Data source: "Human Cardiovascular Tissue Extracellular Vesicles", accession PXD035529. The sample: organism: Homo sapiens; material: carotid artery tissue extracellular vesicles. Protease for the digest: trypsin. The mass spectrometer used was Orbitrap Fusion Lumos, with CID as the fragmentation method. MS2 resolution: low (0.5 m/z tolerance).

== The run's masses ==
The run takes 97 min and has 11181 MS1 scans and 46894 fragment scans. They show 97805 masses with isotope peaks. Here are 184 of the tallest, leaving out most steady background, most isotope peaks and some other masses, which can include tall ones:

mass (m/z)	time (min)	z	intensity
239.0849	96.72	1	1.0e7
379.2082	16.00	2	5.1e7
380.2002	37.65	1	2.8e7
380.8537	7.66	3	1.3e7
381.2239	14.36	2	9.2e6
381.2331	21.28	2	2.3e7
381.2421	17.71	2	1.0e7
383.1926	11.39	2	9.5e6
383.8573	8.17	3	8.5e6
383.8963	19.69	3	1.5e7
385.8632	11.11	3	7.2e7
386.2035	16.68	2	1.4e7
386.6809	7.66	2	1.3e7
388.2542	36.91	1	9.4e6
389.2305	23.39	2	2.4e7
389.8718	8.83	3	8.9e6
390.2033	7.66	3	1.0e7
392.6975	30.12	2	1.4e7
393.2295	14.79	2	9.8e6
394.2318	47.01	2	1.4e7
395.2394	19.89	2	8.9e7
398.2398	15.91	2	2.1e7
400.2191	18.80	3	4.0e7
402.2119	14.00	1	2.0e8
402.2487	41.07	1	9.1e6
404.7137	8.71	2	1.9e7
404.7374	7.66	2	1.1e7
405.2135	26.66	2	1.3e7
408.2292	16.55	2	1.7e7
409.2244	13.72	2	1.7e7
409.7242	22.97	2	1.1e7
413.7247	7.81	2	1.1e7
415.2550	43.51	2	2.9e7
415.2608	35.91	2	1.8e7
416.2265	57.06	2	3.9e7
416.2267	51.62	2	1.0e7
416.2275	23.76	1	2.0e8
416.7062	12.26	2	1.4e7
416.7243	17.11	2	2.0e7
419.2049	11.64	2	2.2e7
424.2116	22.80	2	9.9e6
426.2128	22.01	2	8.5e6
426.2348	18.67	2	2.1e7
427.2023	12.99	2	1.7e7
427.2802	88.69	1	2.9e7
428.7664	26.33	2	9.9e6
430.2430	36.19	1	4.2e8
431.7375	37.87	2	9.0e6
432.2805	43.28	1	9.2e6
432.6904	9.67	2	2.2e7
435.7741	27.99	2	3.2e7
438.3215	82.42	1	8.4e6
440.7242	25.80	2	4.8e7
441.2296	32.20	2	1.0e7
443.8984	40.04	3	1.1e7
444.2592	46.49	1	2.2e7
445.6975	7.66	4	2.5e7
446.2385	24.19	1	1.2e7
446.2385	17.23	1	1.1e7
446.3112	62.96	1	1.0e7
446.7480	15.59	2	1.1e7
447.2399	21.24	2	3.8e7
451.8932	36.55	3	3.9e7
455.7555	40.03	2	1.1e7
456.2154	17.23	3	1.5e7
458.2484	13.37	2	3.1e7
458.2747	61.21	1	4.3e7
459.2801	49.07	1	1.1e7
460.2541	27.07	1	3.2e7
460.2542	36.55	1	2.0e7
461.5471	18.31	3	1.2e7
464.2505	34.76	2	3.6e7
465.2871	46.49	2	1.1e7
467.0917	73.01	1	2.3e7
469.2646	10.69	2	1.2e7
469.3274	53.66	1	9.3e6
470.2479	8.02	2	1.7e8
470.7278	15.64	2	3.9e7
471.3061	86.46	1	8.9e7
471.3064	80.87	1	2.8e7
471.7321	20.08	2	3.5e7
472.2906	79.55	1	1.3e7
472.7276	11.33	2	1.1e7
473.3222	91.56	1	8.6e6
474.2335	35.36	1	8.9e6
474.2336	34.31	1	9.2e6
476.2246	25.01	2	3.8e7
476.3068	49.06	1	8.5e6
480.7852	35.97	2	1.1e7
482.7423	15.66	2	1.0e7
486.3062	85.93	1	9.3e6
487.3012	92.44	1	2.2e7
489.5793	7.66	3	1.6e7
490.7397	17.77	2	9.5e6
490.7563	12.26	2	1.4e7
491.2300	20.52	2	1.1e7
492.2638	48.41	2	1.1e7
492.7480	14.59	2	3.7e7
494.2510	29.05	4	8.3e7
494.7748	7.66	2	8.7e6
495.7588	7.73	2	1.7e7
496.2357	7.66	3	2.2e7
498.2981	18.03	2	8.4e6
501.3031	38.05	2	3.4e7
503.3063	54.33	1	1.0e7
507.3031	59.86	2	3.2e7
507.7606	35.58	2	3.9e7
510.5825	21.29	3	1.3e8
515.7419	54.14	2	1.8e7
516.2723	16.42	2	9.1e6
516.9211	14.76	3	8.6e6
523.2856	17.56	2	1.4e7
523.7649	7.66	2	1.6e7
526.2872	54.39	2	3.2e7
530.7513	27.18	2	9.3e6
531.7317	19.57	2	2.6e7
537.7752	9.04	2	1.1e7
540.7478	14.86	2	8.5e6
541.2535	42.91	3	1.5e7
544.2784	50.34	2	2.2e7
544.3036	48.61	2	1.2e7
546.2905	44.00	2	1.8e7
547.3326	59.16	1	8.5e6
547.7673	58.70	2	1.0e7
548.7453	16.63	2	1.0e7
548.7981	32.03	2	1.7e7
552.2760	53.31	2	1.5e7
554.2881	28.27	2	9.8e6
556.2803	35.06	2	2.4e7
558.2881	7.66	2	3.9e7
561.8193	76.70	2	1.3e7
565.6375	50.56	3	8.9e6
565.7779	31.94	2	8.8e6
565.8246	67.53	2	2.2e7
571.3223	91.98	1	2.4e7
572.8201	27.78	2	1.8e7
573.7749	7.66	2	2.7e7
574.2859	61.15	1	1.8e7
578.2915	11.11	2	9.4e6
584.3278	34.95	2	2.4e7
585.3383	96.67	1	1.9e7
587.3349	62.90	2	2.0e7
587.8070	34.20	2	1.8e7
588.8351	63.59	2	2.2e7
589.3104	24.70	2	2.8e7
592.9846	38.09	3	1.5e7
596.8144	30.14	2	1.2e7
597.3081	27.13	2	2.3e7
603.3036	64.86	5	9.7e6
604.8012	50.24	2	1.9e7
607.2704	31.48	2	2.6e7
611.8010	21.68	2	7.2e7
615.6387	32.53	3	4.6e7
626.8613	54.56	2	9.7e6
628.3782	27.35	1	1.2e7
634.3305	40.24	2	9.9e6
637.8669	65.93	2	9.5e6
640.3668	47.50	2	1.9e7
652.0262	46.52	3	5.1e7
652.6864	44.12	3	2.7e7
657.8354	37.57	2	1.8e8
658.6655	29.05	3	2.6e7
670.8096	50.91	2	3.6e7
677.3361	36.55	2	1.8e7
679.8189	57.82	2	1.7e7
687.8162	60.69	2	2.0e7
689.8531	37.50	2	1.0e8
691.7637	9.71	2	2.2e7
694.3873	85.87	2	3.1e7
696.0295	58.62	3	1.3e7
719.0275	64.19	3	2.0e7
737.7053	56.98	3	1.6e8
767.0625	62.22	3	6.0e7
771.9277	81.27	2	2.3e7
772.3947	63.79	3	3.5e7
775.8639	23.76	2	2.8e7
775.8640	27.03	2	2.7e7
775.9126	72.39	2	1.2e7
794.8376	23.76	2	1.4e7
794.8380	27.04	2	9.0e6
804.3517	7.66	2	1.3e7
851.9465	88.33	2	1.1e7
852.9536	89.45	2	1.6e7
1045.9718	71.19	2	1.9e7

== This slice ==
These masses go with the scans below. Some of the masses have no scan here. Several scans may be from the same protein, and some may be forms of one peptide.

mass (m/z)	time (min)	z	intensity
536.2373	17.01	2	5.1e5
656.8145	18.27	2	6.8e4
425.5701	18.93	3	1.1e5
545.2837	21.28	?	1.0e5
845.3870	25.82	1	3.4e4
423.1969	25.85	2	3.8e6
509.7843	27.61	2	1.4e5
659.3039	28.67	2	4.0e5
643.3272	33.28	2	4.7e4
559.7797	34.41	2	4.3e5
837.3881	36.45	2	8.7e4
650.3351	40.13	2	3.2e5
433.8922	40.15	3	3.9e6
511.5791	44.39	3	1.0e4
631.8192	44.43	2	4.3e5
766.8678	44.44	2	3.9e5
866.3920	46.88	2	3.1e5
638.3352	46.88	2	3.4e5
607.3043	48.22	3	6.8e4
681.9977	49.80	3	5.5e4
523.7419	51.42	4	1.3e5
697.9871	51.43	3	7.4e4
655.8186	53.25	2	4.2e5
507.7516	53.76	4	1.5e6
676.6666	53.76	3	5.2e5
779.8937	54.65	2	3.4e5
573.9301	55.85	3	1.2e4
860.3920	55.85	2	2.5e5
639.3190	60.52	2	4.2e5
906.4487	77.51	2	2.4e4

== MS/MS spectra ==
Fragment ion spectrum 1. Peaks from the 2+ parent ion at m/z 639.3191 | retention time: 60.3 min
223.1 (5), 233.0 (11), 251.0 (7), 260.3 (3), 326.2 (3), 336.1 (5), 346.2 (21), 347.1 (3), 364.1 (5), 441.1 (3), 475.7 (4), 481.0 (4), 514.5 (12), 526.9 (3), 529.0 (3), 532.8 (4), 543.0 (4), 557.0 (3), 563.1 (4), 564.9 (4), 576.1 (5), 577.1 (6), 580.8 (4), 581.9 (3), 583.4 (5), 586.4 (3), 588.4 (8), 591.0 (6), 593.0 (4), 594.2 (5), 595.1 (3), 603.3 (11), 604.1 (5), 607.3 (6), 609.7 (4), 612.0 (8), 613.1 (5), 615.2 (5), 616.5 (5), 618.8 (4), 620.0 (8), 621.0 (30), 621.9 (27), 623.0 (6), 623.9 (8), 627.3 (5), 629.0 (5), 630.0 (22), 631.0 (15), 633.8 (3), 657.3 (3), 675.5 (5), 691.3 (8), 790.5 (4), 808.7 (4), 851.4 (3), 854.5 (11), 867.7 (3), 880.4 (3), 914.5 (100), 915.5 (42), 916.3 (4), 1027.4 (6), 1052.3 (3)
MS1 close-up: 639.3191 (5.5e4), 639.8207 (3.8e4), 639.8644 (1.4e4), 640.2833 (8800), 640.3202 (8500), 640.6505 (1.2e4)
Plausible peptides:
  M(+31.99)SLPDVDLDLK | fairly high
What each peak is: 914.5 -> y8, 915.5 -> y8+i, 630.0 -> prec-H2O(2+), 346.2 -> b3-H2O, 514.5 -> y9(2+), 233.0 -> b2-H2O, 603.3 -> y5, 251.0 -> b2, 336.1 -> a3, 364.1 -> b3, 223.1 -> a2, 260.3 -> y2, 657.3 -> b6-H2O

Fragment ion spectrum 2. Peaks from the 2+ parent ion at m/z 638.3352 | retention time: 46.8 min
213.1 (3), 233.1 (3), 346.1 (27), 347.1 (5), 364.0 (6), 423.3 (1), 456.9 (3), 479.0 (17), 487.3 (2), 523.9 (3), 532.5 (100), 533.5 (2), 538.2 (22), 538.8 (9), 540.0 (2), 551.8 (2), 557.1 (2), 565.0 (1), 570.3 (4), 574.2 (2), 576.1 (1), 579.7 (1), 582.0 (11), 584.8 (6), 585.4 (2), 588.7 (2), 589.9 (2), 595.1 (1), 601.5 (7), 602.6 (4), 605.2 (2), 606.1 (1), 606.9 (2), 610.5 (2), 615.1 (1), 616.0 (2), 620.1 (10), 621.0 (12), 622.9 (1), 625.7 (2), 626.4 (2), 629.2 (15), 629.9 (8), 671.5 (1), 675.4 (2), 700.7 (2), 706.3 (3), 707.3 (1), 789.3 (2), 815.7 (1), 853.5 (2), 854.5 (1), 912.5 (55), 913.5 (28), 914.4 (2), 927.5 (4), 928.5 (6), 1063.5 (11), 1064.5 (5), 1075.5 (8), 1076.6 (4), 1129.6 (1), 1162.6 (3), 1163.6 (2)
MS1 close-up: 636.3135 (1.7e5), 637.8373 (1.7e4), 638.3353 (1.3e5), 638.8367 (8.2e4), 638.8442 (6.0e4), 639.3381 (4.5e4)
Plausible peptides:
  ISM(+31.99)PDVNLNLK | fairly high
What each peak is: 912.5 -> y8, 913.5 -> y8+i, 346.1 -> b3-H2O, 538.2 -> y9(2+), 629.2 -> prec-H2O(2+), 582.0 -> y10(2+), 1075.5 -> y9, 601.5 -> y5, 364.0 -> b3, 1076.6 -> y9+i, 1162.6 -> y10, 456.9 -> y8(2+), 487.3 -> y4, 675.4 -> b6, 1163.6 -> y10+i, 789.3 -> b7, 1129.6 -> b10

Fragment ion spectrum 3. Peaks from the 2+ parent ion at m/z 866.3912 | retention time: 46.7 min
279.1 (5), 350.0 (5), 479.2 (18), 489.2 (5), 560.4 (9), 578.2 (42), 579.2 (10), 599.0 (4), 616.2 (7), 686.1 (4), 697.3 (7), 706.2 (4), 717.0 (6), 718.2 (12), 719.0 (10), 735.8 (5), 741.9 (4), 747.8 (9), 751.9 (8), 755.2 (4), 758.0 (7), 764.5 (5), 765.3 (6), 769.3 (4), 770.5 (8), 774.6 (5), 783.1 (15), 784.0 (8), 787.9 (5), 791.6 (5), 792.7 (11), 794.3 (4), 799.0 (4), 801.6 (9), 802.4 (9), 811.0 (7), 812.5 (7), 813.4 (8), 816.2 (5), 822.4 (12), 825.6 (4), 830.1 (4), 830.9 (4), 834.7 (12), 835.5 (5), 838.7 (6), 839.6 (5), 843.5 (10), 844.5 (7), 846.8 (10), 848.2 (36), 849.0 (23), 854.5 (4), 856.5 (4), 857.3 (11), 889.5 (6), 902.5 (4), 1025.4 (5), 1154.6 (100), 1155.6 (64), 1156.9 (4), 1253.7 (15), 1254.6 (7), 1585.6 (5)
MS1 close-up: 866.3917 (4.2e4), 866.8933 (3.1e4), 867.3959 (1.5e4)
Plausible peptides:
  M(+31.99)DAEVPDVNIEGPDAK | low
What each peak is: 1154.6 -> y11, 1155.6 -> y11+i, 578.2 -> b5, 479.2 -> b4, 1253.7 -> y12, 857.3 -> prec-H2O(2+), 843.5 -> y8, 579.2 -> b5+i, 560.4 -> b5-H2O, 616.2 -> y6, 1254.6 -> y12+i, 889.5 -> b8, 279.1 -> b2, 1585.6 -> b15, 825.6 -> y8-H2O

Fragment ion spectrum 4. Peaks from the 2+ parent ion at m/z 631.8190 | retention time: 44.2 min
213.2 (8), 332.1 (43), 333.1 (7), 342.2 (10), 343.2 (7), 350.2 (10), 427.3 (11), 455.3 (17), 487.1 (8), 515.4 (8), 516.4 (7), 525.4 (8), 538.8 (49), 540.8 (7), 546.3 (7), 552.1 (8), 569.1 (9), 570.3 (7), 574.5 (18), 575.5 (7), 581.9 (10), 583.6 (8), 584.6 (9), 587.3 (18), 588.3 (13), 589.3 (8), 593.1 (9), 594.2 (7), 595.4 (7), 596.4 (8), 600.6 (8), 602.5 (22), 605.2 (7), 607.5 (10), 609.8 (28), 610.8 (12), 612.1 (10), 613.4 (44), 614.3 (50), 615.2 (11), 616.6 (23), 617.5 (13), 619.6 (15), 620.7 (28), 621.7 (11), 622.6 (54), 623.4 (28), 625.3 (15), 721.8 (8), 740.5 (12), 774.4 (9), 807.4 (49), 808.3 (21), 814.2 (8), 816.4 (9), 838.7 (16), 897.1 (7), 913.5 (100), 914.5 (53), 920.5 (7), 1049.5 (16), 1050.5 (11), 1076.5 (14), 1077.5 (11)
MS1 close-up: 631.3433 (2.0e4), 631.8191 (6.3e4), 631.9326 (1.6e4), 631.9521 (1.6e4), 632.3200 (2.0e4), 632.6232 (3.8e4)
Plausible peptides:
  VSM(+31.99)PDVDLNLK | fairly high
What each peak is: 913.5 -> y8, 622.6 -> prec-H2O(2+), 914.5 -> y8+i, 538.8 -> y9(2+), 332.1 -> b3-H2O, 602.5 -> y5, 1076.5 -> y9, 1077.5 -> y9+i, 350.2 -> b3, 816.4 -> y7, 487.1 -> y4

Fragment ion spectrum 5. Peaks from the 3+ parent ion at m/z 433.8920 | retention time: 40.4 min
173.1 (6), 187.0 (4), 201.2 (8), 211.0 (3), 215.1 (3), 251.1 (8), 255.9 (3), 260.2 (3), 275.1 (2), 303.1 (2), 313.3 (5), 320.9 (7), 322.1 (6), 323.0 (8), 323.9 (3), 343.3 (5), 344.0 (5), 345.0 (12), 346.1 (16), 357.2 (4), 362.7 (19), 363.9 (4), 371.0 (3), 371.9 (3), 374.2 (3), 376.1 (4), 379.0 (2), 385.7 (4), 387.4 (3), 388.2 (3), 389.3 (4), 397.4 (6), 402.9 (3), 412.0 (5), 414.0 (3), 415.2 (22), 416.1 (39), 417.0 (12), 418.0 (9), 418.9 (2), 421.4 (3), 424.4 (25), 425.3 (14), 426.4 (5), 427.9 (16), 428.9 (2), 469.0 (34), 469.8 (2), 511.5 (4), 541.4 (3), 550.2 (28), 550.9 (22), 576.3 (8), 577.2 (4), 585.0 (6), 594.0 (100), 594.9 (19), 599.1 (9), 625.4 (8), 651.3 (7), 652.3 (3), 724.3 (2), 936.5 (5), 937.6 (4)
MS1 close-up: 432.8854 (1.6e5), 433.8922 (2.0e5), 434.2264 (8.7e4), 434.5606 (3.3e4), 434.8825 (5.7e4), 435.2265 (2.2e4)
Plausible peptides:
  ISM(+31.99)PDVDLHLK | fairly high
What each peak is: 594.0 -> y10(2+), 469.0 -> y8(2+), 550.2 -> y9(2+), 362.7 -> y6(2+), 346.1 -> b3-H2O, 625.4 -> y5, 201.2 -> b2, 576.3 -> b5, 397.4 -> y3, 936.5 -> y8, 260.2 -> y2, 724.3 -> y6

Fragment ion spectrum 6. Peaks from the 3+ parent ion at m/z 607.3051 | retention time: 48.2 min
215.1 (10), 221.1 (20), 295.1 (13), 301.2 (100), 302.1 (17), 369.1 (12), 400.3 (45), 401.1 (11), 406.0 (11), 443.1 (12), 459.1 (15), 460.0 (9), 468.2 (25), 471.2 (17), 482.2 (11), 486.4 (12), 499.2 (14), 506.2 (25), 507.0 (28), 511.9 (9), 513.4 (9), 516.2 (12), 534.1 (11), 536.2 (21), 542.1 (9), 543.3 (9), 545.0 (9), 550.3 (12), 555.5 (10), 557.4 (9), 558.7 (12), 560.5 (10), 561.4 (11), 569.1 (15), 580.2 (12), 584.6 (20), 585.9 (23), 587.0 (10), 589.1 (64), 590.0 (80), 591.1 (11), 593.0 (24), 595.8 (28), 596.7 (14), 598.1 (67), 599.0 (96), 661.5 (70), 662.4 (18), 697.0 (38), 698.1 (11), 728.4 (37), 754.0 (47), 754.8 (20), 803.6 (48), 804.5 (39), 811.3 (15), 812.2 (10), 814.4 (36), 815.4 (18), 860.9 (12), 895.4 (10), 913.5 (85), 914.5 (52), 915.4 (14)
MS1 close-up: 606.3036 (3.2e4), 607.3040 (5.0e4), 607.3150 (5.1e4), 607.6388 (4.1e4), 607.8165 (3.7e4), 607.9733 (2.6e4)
Plausible peptides:
  VDVNAPDVQAPDW(+15.99)HLK | low
  VDVNAPDVQAPDWH(+15.99)LK | very low
The doubt is over which residue is modified.
What each peak is (top candidate): 661.5 -> y11(2+), 803.6 -> y14(2+), 754.0 -> y13(2+), 697.0 -> y12(2+), 811.3 -> y6, 499.2 -> b5, 860.9 -> y15(2+), 482.2 -> b5-NH3, 555.5 -> y9(2+), 215.1 -> b2

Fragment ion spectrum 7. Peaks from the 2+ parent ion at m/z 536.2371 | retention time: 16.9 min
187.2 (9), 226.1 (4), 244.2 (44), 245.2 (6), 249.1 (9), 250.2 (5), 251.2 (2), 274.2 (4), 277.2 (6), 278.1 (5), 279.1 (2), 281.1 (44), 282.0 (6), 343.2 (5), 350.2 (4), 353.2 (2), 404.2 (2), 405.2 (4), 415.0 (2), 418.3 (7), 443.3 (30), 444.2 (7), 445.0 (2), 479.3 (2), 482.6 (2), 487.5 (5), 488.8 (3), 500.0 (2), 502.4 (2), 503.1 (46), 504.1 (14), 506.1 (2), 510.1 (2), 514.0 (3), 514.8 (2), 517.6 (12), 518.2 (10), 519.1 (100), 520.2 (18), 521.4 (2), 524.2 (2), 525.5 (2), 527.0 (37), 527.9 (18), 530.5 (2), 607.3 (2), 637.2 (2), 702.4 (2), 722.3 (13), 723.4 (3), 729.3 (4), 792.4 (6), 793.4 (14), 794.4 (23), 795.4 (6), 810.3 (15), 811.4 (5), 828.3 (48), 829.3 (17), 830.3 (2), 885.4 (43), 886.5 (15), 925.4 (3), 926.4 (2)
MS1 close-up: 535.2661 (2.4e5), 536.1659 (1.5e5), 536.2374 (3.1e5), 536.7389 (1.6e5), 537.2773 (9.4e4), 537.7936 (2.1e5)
Plausible peptides:
  GEYDM(+31.99)TVPK | fairly high
What each peak is: 828.3 -> b7, 244.2 -> y2, 885.4 -> y7, 527.0 -> prec-H2O(2+), 443.3 -> y7(2+), 829.3 -> b7+i, 886.5 -> y7+i, 810.3 -> b7-H2O, 722.3 -> y6, 187.2 -> b2, 811.4 -> b7-H2O+i, 343.2 -> y3, 350.2 -> b3, 729.3 -> b6, 226.1 -> y2-H2O, 723.4 -> y6+i, 925.4 -> b8, 607.3 -> y5, 926.4 -> b8+i

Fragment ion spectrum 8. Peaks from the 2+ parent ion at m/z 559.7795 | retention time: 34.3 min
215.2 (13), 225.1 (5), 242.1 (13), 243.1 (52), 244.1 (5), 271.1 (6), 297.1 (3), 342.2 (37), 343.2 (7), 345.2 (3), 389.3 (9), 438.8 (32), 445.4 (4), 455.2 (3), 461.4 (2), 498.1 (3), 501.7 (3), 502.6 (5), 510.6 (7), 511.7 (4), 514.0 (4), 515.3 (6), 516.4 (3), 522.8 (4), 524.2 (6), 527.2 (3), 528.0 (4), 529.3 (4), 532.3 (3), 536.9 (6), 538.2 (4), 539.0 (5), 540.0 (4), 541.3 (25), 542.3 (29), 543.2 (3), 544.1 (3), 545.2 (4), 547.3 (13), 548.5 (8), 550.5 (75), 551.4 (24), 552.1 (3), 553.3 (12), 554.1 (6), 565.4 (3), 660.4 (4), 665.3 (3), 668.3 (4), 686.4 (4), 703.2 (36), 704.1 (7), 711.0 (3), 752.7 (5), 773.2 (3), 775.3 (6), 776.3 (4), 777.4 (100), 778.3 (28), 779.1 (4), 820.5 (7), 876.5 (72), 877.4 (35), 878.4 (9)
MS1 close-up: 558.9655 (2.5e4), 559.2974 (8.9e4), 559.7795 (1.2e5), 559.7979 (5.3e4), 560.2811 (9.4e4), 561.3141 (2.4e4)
Plausible peptides:
  LEVPDM(+31.99)NIR | fairly high
What each peak is: 777.4 -> y6, 550.5 -> prec-H2O(2+), 876.5 -> y7, 243.1 -> b2, 342.2 -> b3, 877.4 -> y7+i, 438.8 -> y7(2+), 778.3 -> y6+i, 215.2 -> a2, 547.3 -> y4-H2O, 389.3 -> y6(2+), 271.1 -> y2-NH3, 225.1 -> b2-H2O, 565.4 -> y4

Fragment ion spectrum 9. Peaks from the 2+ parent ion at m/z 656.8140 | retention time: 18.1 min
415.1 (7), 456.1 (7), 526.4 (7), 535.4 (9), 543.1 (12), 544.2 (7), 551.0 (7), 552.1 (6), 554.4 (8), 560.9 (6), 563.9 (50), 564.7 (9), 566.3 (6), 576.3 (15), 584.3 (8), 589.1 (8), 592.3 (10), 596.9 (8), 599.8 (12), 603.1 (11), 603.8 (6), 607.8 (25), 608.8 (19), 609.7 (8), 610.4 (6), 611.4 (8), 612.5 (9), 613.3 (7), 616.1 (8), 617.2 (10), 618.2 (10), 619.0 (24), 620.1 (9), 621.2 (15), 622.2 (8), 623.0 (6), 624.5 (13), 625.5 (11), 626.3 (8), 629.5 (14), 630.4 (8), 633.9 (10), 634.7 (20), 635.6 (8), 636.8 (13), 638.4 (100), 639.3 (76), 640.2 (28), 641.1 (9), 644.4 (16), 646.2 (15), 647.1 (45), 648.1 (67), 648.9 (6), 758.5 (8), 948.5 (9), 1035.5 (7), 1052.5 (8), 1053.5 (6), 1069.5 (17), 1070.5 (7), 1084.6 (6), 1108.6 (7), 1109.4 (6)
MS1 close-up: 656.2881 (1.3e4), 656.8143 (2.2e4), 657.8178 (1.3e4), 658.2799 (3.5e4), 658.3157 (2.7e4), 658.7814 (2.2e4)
Plausible peptides: no confident match

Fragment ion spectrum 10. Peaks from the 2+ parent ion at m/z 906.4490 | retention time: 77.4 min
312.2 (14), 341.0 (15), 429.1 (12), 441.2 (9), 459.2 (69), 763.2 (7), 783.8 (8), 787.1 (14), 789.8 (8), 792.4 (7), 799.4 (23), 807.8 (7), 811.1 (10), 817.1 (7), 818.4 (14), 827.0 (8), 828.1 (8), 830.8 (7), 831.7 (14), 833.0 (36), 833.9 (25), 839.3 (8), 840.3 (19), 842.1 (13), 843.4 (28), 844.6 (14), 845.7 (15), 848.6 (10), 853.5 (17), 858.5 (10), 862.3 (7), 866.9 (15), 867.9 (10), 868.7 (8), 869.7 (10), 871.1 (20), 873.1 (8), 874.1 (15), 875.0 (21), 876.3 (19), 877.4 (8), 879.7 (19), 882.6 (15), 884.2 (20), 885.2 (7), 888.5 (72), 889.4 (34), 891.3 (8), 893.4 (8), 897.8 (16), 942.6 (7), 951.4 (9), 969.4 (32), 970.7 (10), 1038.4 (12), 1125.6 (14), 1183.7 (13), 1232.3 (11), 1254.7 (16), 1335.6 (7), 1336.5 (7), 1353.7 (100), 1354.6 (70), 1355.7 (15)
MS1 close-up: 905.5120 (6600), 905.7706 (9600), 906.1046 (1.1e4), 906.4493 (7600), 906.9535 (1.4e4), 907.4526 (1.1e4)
Plausible peptides:
  LEGDLTGPSVGVEVPDVE | fairly high
What each peak is: 1353.7 -> b14, 1354.6 -> b14+i, 459.2 -> y4, 969.4 -> b10, 843.4 -> y8, 1254.7 -> b13, 1125.6 -> b12, 844.6 -> y8+i, 1183.7 -> y12, 441.2 -> y4-H2O, 1335.6 -> b14-H2O, 942.6 -> y9

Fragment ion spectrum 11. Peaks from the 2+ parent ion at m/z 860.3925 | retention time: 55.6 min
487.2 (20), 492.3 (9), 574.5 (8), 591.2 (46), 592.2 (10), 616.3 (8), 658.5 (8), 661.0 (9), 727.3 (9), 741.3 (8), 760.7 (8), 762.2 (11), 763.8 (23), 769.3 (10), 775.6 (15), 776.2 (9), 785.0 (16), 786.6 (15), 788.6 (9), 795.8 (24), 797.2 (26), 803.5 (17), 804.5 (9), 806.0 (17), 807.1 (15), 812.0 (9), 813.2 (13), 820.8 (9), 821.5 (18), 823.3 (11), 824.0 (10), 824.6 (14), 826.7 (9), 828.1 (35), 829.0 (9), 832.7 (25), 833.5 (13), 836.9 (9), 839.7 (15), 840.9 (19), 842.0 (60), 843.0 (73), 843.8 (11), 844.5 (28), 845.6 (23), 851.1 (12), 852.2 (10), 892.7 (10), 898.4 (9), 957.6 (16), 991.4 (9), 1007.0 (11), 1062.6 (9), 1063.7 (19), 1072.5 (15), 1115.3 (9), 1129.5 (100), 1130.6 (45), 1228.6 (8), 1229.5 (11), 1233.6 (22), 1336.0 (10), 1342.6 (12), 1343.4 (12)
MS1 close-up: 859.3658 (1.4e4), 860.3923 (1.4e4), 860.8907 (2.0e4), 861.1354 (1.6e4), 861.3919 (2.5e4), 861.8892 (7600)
Plausible peptides:
  M(+31.99)DVNVGDIDIEGPEGK | fairly high
What each peak is: 1129.5 -> y11, 591.2 -> b5, 1130.6 -> y11+i, 844.5 -> y8, 1233.6 -> b11, 487.2 -> y5, 957.6 -> y9, 1072.5 -> y10, 1342.6 -> y13, 592.2 -> b5+i, 991.4 -> b9, 492.3 -> b4, 616.3 -> y6, 1228.6 -> y12

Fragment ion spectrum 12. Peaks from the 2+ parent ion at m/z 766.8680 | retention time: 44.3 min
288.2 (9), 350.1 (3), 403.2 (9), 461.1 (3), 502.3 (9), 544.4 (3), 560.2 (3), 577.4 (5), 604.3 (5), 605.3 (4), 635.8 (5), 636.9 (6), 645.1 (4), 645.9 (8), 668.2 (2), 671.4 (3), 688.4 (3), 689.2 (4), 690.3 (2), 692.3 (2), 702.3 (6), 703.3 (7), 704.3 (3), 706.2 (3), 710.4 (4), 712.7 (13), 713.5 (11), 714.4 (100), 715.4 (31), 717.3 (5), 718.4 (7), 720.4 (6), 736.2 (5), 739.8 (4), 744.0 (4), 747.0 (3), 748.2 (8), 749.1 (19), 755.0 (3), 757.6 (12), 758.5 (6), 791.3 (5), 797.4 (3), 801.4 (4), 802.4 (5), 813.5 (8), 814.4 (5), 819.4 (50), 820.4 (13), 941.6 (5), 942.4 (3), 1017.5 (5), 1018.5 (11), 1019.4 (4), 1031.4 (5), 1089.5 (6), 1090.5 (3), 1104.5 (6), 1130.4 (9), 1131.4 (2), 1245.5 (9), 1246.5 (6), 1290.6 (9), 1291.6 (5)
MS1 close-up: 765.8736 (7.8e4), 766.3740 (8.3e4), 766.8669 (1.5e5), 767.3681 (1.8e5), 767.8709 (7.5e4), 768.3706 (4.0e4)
Plausible peptides:
  IEGEM(+31.99)QVPDVDIR | fairly high
What each peak is: 714.4 -> y6, 819.4 -> b7, 715.4 -> y6+i, 820.4 -> b7+i, 403.2 -> y3, 1245.5 -> b11, 288.2 -> y2, 1130.4 -> b10, 502.3 -> y4, 1290.6 -> y11, 813.5 -> y7, 645.9 -> y11(2+), 703.3 -> b6-NH3, 702.3 -> b6-H2O, 1246.5 -> b11+i, 1104.5 -> y9, 720.4 -> b6, 814.4 -> y7+i, 941.6 -> y8, 791.3 -> a7, 802.4 -> b7-NH3, 1031.4 -> b9, 1291.6 -> y11+i, 710.4 -> y12(2+), 801.4 -> b7-H2O, 704.3 -> b6-NH3+i, 692.3 -> a6, 1131.4 -> b10+i

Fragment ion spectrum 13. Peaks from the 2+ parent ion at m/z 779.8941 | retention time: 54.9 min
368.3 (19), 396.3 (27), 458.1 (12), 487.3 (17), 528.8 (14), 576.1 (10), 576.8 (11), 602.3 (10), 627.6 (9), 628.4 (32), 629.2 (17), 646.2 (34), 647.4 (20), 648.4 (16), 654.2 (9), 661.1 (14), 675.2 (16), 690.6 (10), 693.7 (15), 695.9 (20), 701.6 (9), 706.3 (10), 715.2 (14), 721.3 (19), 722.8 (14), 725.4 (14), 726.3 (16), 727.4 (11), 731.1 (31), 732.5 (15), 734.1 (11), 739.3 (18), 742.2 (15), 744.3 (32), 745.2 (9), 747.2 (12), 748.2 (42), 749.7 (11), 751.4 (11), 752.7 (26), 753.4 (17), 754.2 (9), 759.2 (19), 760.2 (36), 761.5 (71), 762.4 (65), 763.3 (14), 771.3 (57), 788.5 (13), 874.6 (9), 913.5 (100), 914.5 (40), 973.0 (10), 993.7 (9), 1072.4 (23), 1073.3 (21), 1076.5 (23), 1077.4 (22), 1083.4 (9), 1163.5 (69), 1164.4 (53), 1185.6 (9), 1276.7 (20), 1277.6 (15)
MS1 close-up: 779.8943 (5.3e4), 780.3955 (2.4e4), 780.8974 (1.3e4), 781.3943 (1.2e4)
Plausible peptides:
  APNISM(+31.99)PDVDLNLK | fairly high
What each peak is: 913.5 -> y8, 1163.5 -> y10, 771.3 -> prec-H2O(2+), 1164.4 -> y10+i, 914.5 -> y8+i, 646.2 -> b6, 744.3 -> y13(2+), 396.3 -> b4, 1072.4 -> b10, 1076.5 -> y9, 695.9 -> y12(2+), 1276.7 -> y11, 487.3 -> y4, 726.3 -> b7-NH3, 1277.6 -> y11+i, 725.4 -> b7-H2O, 602.3 -> y5, 1185.6 -> b11

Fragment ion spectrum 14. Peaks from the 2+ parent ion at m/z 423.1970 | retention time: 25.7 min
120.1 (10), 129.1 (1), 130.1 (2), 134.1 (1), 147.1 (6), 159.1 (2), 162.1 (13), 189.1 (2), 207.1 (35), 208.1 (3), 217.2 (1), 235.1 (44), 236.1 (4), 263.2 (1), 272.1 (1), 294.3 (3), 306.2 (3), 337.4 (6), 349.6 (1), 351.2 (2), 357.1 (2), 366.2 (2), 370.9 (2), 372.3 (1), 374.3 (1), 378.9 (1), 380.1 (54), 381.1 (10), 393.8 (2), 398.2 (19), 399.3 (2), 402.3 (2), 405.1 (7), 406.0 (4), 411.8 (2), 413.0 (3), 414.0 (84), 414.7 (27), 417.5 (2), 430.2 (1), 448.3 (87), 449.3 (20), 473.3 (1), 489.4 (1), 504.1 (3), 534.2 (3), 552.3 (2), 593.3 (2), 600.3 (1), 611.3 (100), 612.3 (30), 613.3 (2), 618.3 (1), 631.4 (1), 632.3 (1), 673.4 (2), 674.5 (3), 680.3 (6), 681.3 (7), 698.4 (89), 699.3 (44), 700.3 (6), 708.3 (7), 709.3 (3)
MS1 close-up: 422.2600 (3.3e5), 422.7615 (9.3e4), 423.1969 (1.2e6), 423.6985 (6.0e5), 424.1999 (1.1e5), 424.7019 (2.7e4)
Plausible peptides:
  FSM(+31.99)PGFK | fairly high
What each peak is: 611.3 -> y5, 698.4 -> y6, 448.3 -> y4, 414.0 -> prec-H2O(2+), 380.1 -> b3-H2O, 235.1 -> b2, 207.1 -> a2, 612.3 -> y5+i, 449.3 -> y4+i, 398.2 -> b3, 381.1 -> b3-H2O+i, 147.1 -> y1, 680.3 -> y6-H2O, 294.3 -> y2, 534.2 -> b5-H2O, 306.2 -> y5(2+), 399.3 -> b3+i, 552.3 -> b5, 130.1 -> y1-NH3

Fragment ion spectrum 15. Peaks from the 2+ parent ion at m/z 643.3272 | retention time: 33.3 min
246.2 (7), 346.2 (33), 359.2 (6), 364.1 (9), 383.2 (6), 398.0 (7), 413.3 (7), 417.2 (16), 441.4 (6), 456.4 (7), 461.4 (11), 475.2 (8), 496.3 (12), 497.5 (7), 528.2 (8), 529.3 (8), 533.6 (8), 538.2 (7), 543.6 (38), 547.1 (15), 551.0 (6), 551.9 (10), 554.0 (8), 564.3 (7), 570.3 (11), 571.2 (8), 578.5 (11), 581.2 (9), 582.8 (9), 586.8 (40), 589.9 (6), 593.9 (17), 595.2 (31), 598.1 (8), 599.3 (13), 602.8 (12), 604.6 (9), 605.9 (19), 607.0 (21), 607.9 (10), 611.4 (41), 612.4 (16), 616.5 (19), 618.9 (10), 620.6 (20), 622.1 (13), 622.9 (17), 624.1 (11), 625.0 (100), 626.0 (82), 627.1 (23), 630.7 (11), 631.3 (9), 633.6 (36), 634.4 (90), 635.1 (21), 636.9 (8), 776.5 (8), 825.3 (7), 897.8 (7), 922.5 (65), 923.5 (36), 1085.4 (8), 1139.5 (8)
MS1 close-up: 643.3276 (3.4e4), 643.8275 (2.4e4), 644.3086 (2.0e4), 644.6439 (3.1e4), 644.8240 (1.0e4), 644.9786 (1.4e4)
Plausible peptides:
  ISM(+31.99)PDVDLHVK | fairly high
What each peak is: 634.4 -> prec-H2O(2+), 922.5 -> y8, 611.4 -> y5, 586.8 -> y10(2+), 543.6 -> y9(2+), 923.5 -> y8+i, 346.2 -> b3-H2O, 612.4 -> y5+i, 496.3 -> y4, 570.3 -> b10(2+), 364.1 -> b3, 1139.5 -> b10, 1085.4 -> y9, 825.3 -> y7, 413.3 -> y7(2+), 246.2 -> y2, 383.2 -> y3

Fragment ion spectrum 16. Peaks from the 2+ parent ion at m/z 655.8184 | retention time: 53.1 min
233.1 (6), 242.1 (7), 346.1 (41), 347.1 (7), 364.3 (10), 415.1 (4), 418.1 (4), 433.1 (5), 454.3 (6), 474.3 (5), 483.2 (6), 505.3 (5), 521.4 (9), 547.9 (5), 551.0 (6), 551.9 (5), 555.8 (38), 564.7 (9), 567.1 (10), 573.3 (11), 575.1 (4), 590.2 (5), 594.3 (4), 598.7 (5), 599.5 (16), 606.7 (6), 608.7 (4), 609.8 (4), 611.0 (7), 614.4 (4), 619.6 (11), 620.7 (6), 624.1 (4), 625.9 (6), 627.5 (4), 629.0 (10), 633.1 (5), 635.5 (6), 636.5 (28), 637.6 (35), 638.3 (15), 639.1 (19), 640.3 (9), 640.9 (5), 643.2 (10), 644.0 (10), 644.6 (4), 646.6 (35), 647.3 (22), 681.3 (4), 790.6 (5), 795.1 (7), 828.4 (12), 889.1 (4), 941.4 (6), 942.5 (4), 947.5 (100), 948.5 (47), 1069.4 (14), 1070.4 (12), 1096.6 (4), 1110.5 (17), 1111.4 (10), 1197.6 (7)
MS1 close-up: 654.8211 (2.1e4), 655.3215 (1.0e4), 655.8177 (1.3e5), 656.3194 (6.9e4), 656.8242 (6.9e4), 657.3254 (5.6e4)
Plausible peptides:
  ISM(+31.99)PDVDFNLK | fairly high
What each peak is: 947.5 -> y8, 948.5 -> y8+i, 346.1 -> b3-H2O, 555.8 -> y9(2+), 646.6 -> prec-H2O(2+), 636.5 -> y5, 1110.5 -> y9, 599.5 -> y10(2+), 364.3 -> b3, 1111.4 -> y9+i, 521.4 -> y4, 1197.6 -> y10, 790.6 -> b7, 474.3 -> y8(2+)

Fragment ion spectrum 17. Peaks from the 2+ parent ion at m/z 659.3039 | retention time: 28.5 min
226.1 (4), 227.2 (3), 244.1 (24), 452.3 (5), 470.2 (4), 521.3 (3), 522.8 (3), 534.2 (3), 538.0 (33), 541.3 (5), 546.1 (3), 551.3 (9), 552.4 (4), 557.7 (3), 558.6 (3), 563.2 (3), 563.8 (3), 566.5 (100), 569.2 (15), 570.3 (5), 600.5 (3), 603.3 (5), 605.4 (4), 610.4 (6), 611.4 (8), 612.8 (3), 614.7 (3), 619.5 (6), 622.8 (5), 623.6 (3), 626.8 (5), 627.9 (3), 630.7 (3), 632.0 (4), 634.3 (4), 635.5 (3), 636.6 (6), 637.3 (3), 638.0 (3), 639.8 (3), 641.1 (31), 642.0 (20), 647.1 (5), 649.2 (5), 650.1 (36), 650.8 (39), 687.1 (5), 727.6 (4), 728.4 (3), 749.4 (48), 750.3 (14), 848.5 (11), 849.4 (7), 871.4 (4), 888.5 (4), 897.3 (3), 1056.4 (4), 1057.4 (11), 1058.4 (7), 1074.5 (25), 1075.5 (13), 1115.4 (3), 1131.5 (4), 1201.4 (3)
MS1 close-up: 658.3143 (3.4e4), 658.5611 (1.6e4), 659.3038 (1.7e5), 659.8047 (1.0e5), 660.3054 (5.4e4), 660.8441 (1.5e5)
Plausible peptides:
  GEGPEVDM(+31.99)NLPK | fairly high
What each peak is: 566.5 -> y10(2+), 749.4 -> y6, 650.1 -> prec-H2O(2+), 538.0 -> y9(2+), 1074.5 -> b10 or y9, 244.1 -> b3 or y2, 569.2 -> b6, 750.3 -> y6+i, 848.5 -> y7, 1057.4 -> b10-NH3, 551.3 -> b6-H2O, 1058.4 -> b10-NH3+i, 849.4 -> y7+i, 570.3 -> b6+i, 541.3 -> a6, 452.3 -> b5-H2O, 634.3 -> y5, 1131.5 -> y10, 470.2 -> b5, 1056.4 -> b10-H2O, 552.4 -> b6-H2O+i

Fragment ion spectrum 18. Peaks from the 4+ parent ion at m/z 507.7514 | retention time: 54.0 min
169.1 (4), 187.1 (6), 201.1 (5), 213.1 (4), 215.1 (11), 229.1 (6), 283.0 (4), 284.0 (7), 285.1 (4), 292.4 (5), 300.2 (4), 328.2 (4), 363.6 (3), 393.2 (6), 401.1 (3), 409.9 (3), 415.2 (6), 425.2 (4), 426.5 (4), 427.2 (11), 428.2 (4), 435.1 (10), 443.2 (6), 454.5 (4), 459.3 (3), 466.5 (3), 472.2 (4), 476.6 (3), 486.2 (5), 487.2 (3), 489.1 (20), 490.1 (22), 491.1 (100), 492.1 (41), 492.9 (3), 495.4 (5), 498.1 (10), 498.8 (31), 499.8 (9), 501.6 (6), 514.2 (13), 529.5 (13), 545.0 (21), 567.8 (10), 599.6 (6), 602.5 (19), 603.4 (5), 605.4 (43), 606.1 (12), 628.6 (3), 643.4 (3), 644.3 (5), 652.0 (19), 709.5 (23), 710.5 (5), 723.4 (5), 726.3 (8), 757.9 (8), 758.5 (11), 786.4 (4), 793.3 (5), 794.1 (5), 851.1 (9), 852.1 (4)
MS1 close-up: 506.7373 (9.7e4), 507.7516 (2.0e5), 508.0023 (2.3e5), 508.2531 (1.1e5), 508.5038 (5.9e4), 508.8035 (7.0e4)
Plausible peptides:
  VDIDAPDVDVHGPDWHLK | high
What each peak is: 605.4 -> y16(3+), 709.5 -> y12(2+), 545.0 -> y9(2+), 602.5 -> y10(2+), 652.0 -> y11(2+), 514.2 -> b5, 529.5 -> y14(3+), 215.1 -> b2, 435.1 -> y11(3+), 567.8 -> y15(3+), 851.1 -> y15(2+), 757.9 -> y13(2+), 726.3 -> b7, 443.2 -> b4, 187.1 -> a2, 723.4 -> b14(2+), 328.2 -> b3, 425.2 -> b4-H2O, 300.2 -> a3

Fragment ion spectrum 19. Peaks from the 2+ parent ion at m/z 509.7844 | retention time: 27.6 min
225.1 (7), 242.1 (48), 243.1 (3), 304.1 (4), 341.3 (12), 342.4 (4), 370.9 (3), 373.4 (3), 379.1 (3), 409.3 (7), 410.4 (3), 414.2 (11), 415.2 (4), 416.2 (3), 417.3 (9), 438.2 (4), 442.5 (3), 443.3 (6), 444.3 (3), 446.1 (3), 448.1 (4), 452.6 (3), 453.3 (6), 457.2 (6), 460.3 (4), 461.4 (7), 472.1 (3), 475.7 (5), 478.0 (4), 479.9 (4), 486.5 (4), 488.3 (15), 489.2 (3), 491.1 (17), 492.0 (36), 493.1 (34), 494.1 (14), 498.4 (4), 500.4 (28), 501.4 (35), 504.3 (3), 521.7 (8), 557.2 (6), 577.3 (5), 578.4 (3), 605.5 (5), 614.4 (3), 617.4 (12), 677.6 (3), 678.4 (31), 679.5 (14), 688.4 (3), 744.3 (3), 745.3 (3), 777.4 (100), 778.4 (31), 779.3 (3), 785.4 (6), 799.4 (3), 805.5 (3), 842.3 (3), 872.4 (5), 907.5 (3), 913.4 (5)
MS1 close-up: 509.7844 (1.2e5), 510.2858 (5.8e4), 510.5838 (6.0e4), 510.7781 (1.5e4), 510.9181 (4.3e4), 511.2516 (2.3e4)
Plausible peptides:
  LQVTM(+31.99)PGIK | fairly high
What each peak is: 777.4 -> y7, 242.1 -> b2, 778.4 -> y7+i, 678.4 -> y6, 679.5 -> y6+i, 341.3 -> b3, 414.2 -> y4, 225.1 -> b2-NH3, 872.4 -> b8, 415.2 -> y4+i

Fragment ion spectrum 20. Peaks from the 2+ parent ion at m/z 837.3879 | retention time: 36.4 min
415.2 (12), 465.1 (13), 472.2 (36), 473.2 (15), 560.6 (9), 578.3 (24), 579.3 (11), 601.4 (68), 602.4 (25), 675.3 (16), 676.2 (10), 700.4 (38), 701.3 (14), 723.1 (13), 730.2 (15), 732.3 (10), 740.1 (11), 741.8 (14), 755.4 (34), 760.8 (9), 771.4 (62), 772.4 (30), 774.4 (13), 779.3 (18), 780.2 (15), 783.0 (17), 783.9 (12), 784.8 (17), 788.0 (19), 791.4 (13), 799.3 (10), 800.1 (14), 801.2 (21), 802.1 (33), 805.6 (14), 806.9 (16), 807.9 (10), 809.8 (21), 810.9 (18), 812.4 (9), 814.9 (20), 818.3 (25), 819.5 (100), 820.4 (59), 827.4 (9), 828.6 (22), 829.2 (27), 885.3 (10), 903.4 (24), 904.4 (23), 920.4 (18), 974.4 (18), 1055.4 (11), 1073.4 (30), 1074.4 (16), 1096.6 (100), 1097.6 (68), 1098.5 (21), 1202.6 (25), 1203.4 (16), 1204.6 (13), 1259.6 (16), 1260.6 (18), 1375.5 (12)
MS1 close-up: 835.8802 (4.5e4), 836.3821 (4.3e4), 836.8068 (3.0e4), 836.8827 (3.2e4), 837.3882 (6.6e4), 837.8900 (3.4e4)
Plausible peptides:
  LDADM(+31.99)PEVAVEGPNGK | fairly high
What each peak is: 1096.6 -> y11, 1097.6 -> y11+i, 601.4 -> y6, 771.4 -> y8, 700.4 -> y7, 472.2 -> y5, 772.4 -> y8+i, 1073.4 -> b10, 1202.6 -> b11, 602.4 -> y6+i, 903.4 -> b8, 578.3 -> b5, 828.6 -> prec-H2O(2+), 974.4 -> b9, 1259.6 -> y12, 1074.4 -> b10+i, 675.3 -> b6, 1203.4 -> b11+i, 473.2 -> y5+i, 701.3 -> y7+i, 415.2 -> b4 or y4, 579.3 -> b5+i, 885.3 -> b8-H2O

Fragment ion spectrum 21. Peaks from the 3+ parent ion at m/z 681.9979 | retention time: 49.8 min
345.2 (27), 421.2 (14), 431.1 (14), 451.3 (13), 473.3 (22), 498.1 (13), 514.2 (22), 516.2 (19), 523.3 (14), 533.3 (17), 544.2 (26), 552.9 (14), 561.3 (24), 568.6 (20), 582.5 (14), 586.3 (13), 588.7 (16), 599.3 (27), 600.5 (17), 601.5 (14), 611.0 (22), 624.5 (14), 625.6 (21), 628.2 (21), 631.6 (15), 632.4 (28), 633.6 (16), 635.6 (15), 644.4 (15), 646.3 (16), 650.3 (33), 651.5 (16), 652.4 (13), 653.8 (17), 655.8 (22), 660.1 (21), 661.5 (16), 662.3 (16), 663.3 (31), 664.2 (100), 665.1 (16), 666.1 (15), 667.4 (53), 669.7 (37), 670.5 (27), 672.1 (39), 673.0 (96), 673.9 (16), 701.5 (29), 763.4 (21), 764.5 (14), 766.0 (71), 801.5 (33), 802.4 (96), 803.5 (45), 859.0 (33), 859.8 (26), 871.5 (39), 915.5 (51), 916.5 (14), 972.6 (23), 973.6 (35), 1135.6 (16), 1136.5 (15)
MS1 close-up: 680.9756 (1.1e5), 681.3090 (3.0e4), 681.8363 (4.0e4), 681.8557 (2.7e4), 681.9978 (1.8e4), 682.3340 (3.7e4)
Relative to scan 18, the neutral mass is about 16.00 Da heavier. Shared peaks include scan 18's b5. Shifted by that mass, divided by the ion's charge: scan 18's y9(2+) to 552.9, y11(2+) to 660.1, y13(2+) to 766.0, y15(2+) to 859.0.
Plausible peptides:
  VDIDAPDVDVHGPDW(+15.99)HLK | low
  VDIDAPDVDVHGPDWH(+15.99)LK | very low
The doubt is over which residue is modified.
What each peak is (top candidate): 766.0 -> y13(2+), 915.5 -> y16(2+), 859.0 -> y15(2+), 801.5 -> y14(2+), 599.3 -> y4, 514.2 -> b5, 660.1 -> y11(2+), 588.7 -> b11(2+), 552.9 -> y9(2+)

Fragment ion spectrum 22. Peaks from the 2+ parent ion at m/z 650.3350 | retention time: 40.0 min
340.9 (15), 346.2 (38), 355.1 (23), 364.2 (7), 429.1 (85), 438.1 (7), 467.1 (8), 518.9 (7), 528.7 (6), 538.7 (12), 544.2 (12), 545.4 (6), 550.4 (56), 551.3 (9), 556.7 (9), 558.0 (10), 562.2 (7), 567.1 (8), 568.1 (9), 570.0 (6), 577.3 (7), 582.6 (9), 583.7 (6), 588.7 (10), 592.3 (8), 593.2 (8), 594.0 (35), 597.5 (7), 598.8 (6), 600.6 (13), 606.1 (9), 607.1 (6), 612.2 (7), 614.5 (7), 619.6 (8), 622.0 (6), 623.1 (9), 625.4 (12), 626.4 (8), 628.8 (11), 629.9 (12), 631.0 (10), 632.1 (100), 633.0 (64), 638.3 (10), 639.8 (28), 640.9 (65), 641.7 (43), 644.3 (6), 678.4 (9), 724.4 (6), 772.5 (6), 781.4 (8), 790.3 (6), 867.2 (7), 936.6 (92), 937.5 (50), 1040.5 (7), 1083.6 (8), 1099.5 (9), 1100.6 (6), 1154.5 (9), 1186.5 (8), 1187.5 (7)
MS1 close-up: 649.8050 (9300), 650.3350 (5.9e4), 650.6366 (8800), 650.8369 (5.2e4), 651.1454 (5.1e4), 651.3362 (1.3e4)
Same neutral mass as scan 5, at another charge and at about the same time. Shared peaks include that scan's y5, y6, y8, y9(2+) and y10(2+).
Plausible peptides:
  ISM(+31.99)PDVDLHLK | fairly high
What each peak is: 936.6 -> y8, 640.9 -> prec-H2O(2+), 550.4 -> y9(2+), 937.5 -> y8+i, 346.2 -> b3-H2O, 594.0 -> y10(2+), 625.4 -> y5, 1099.5 -> y9, 1186.5 -> y10, 1040.5 -> b9, 364.2 -> b3, 1187.5 -> y10+i, 724.4 -> y6, 790.3 -> b7, 772.5 -> b7-H2O, 1100.6 -> y9+i

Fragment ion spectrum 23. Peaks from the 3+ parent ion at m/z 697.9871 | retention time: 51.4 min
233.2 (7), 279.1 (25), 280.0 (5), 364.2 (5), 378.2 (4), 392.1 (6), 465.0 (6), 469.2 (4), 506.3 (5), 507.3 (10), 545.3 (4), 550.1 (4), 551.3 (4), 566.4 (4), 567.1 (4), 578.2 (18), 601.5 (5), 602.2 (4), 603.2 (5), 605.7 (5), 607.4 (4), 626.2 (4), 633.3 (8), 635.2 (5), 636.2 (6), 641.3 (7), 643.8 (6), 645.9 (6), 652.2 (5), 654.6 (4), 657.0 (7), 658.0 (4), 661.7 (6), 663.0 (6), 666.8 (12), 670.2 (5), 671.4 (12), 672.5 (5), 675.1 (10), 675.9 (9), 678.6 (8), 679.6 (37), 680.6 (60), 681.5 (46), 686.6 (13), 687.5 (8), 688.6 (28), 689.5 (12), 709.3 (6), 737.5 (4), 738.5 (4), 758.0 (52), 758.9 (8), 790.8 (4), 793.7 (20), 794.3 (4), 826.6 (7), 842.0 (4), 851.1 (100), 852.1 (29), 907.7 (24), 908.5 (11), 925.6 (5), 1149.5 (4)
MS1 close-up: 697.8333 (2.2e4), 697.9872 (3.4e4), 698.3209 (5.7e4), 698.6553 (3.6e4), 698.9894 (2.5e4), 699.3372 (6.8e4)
Plausible peptides:
  M(+31.99)DIDAPDVDVHGPDWHLK | fairly high
What each peak is: 851.1 -> y15(2+), 758.0 -> y13(2+), 279.1 -> b2, 907.7 -> y16(2+), 793.7 -> y14(2+), 578.2 -> b5, 675.1 -> b6, 507.3 -> b4, 709.3 -> y12(2+), 392.1 -> b3, 364.2 -> a3

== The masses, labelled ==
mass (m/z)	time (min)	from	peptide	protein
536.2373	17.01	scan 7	GEYDM(+31.99)TVPK	AHNAK
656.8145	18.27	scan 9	unknown	-
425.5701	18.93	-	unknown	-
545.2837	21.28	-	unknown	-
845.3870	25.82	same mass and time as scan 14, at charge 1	FSM(+31.99)PGFK	AHNAK
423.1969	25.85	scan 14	FSM(+31.99)PGFK	AHNAK
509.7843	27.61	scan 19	LQVTM(+31.99)PGIK	AHNAK
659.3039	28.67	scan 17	GEGPEVDM(+31.99)NLPK	AHNAK
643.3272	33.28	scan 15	ISM(+31.99)PDVDLHVK	AHNAK
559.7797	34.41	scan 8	LEVPDM(+31.99)NIR	AHNAK
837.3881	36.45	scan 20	LDADM(+31.99)PEVAVEGPNGK	AHNAK
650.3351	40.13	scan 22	ISM(+31.99)PDVDLHLK	AHNAK
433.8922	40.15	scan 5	ISM(+31.99)PDVDLHLK	AHNAK
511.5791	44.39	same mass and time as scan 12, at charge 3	IEGEM(+31.99)QVPDVDIR	AHNAK
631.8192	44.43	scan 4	VSM(+31.99)PDVDLNLK	AHNAK
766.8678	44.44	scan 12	IEGEM(+31.99)QVPDVDIR	AHNAK
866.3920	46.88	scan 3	M(+31.99)DAEVPDVNIEGPDAK (only a guess)	AHNAK, if the peptide is right
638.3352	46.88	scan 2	ISM(+31.99)PDVNLNLK	AHNAK
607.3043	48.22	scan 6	VDVNAPDVQAPDW(+15.99)HLK (uncertain)	AHNAK, if the peptide is right
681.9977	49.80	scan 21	VDIDAPDVDVHGPDW(+15.99)HLK (uncertain)	AHNAK, if the peptide is right
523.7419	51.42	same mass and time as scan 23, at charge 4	M(+31.99)DIDAPDVDVHGPDWHLK	AHNAK
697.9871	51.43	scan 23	M(+31.99)DIDAPDVDVHGPDWHLK	AHNAK
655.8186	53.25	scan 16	ISM(+31.99)PDVDFNLK	AHNAK
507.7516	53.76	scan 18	VDIDAPDVDVHGPDWHLK	AHNAK
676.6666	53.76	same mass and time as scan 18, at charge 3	VDIDAPDVDVHGPDWHLK	AHNAK
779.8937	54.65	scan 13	APNISM(+31.99)PDVDLNLK	AHNAK
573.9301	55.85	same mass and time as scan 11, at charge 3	M(+31.99)DVNVGDIDIEGPEGK	AHNAK
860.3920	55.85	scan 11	M(+31.99)DVNVGDIDIEGPEGK	AHNAK
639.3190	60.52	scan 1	M(+31.99)SLPDVDLDLK	AHNAK
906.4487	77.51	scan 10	LEGDLTGPSVGVEVPDVE	AHNAK

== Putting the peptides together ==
- Scans 1, 2, 4, 5, 7, 8, 10, 11, 12, 13, 14, 15, 16, 17, 18, 19, 20, 22 and 23: 18 peptides of Neuroblast differentiation-associated protein AHNAK (AHNAK, Q09666). These scans cover residues 244-252, 697-707, 731-748, 818-828, 885-891, 962-970, 1067-1077, 1092-1104, 1525-1536, 1620-1635, 1781-1791, 1880-1897, 2030-2047, 2184-2194, 2312-2322, 2353-2368, 2450-2463 and 2482-2490 of its 5890 residues. Scans 3, 6 and 21 may belong here too.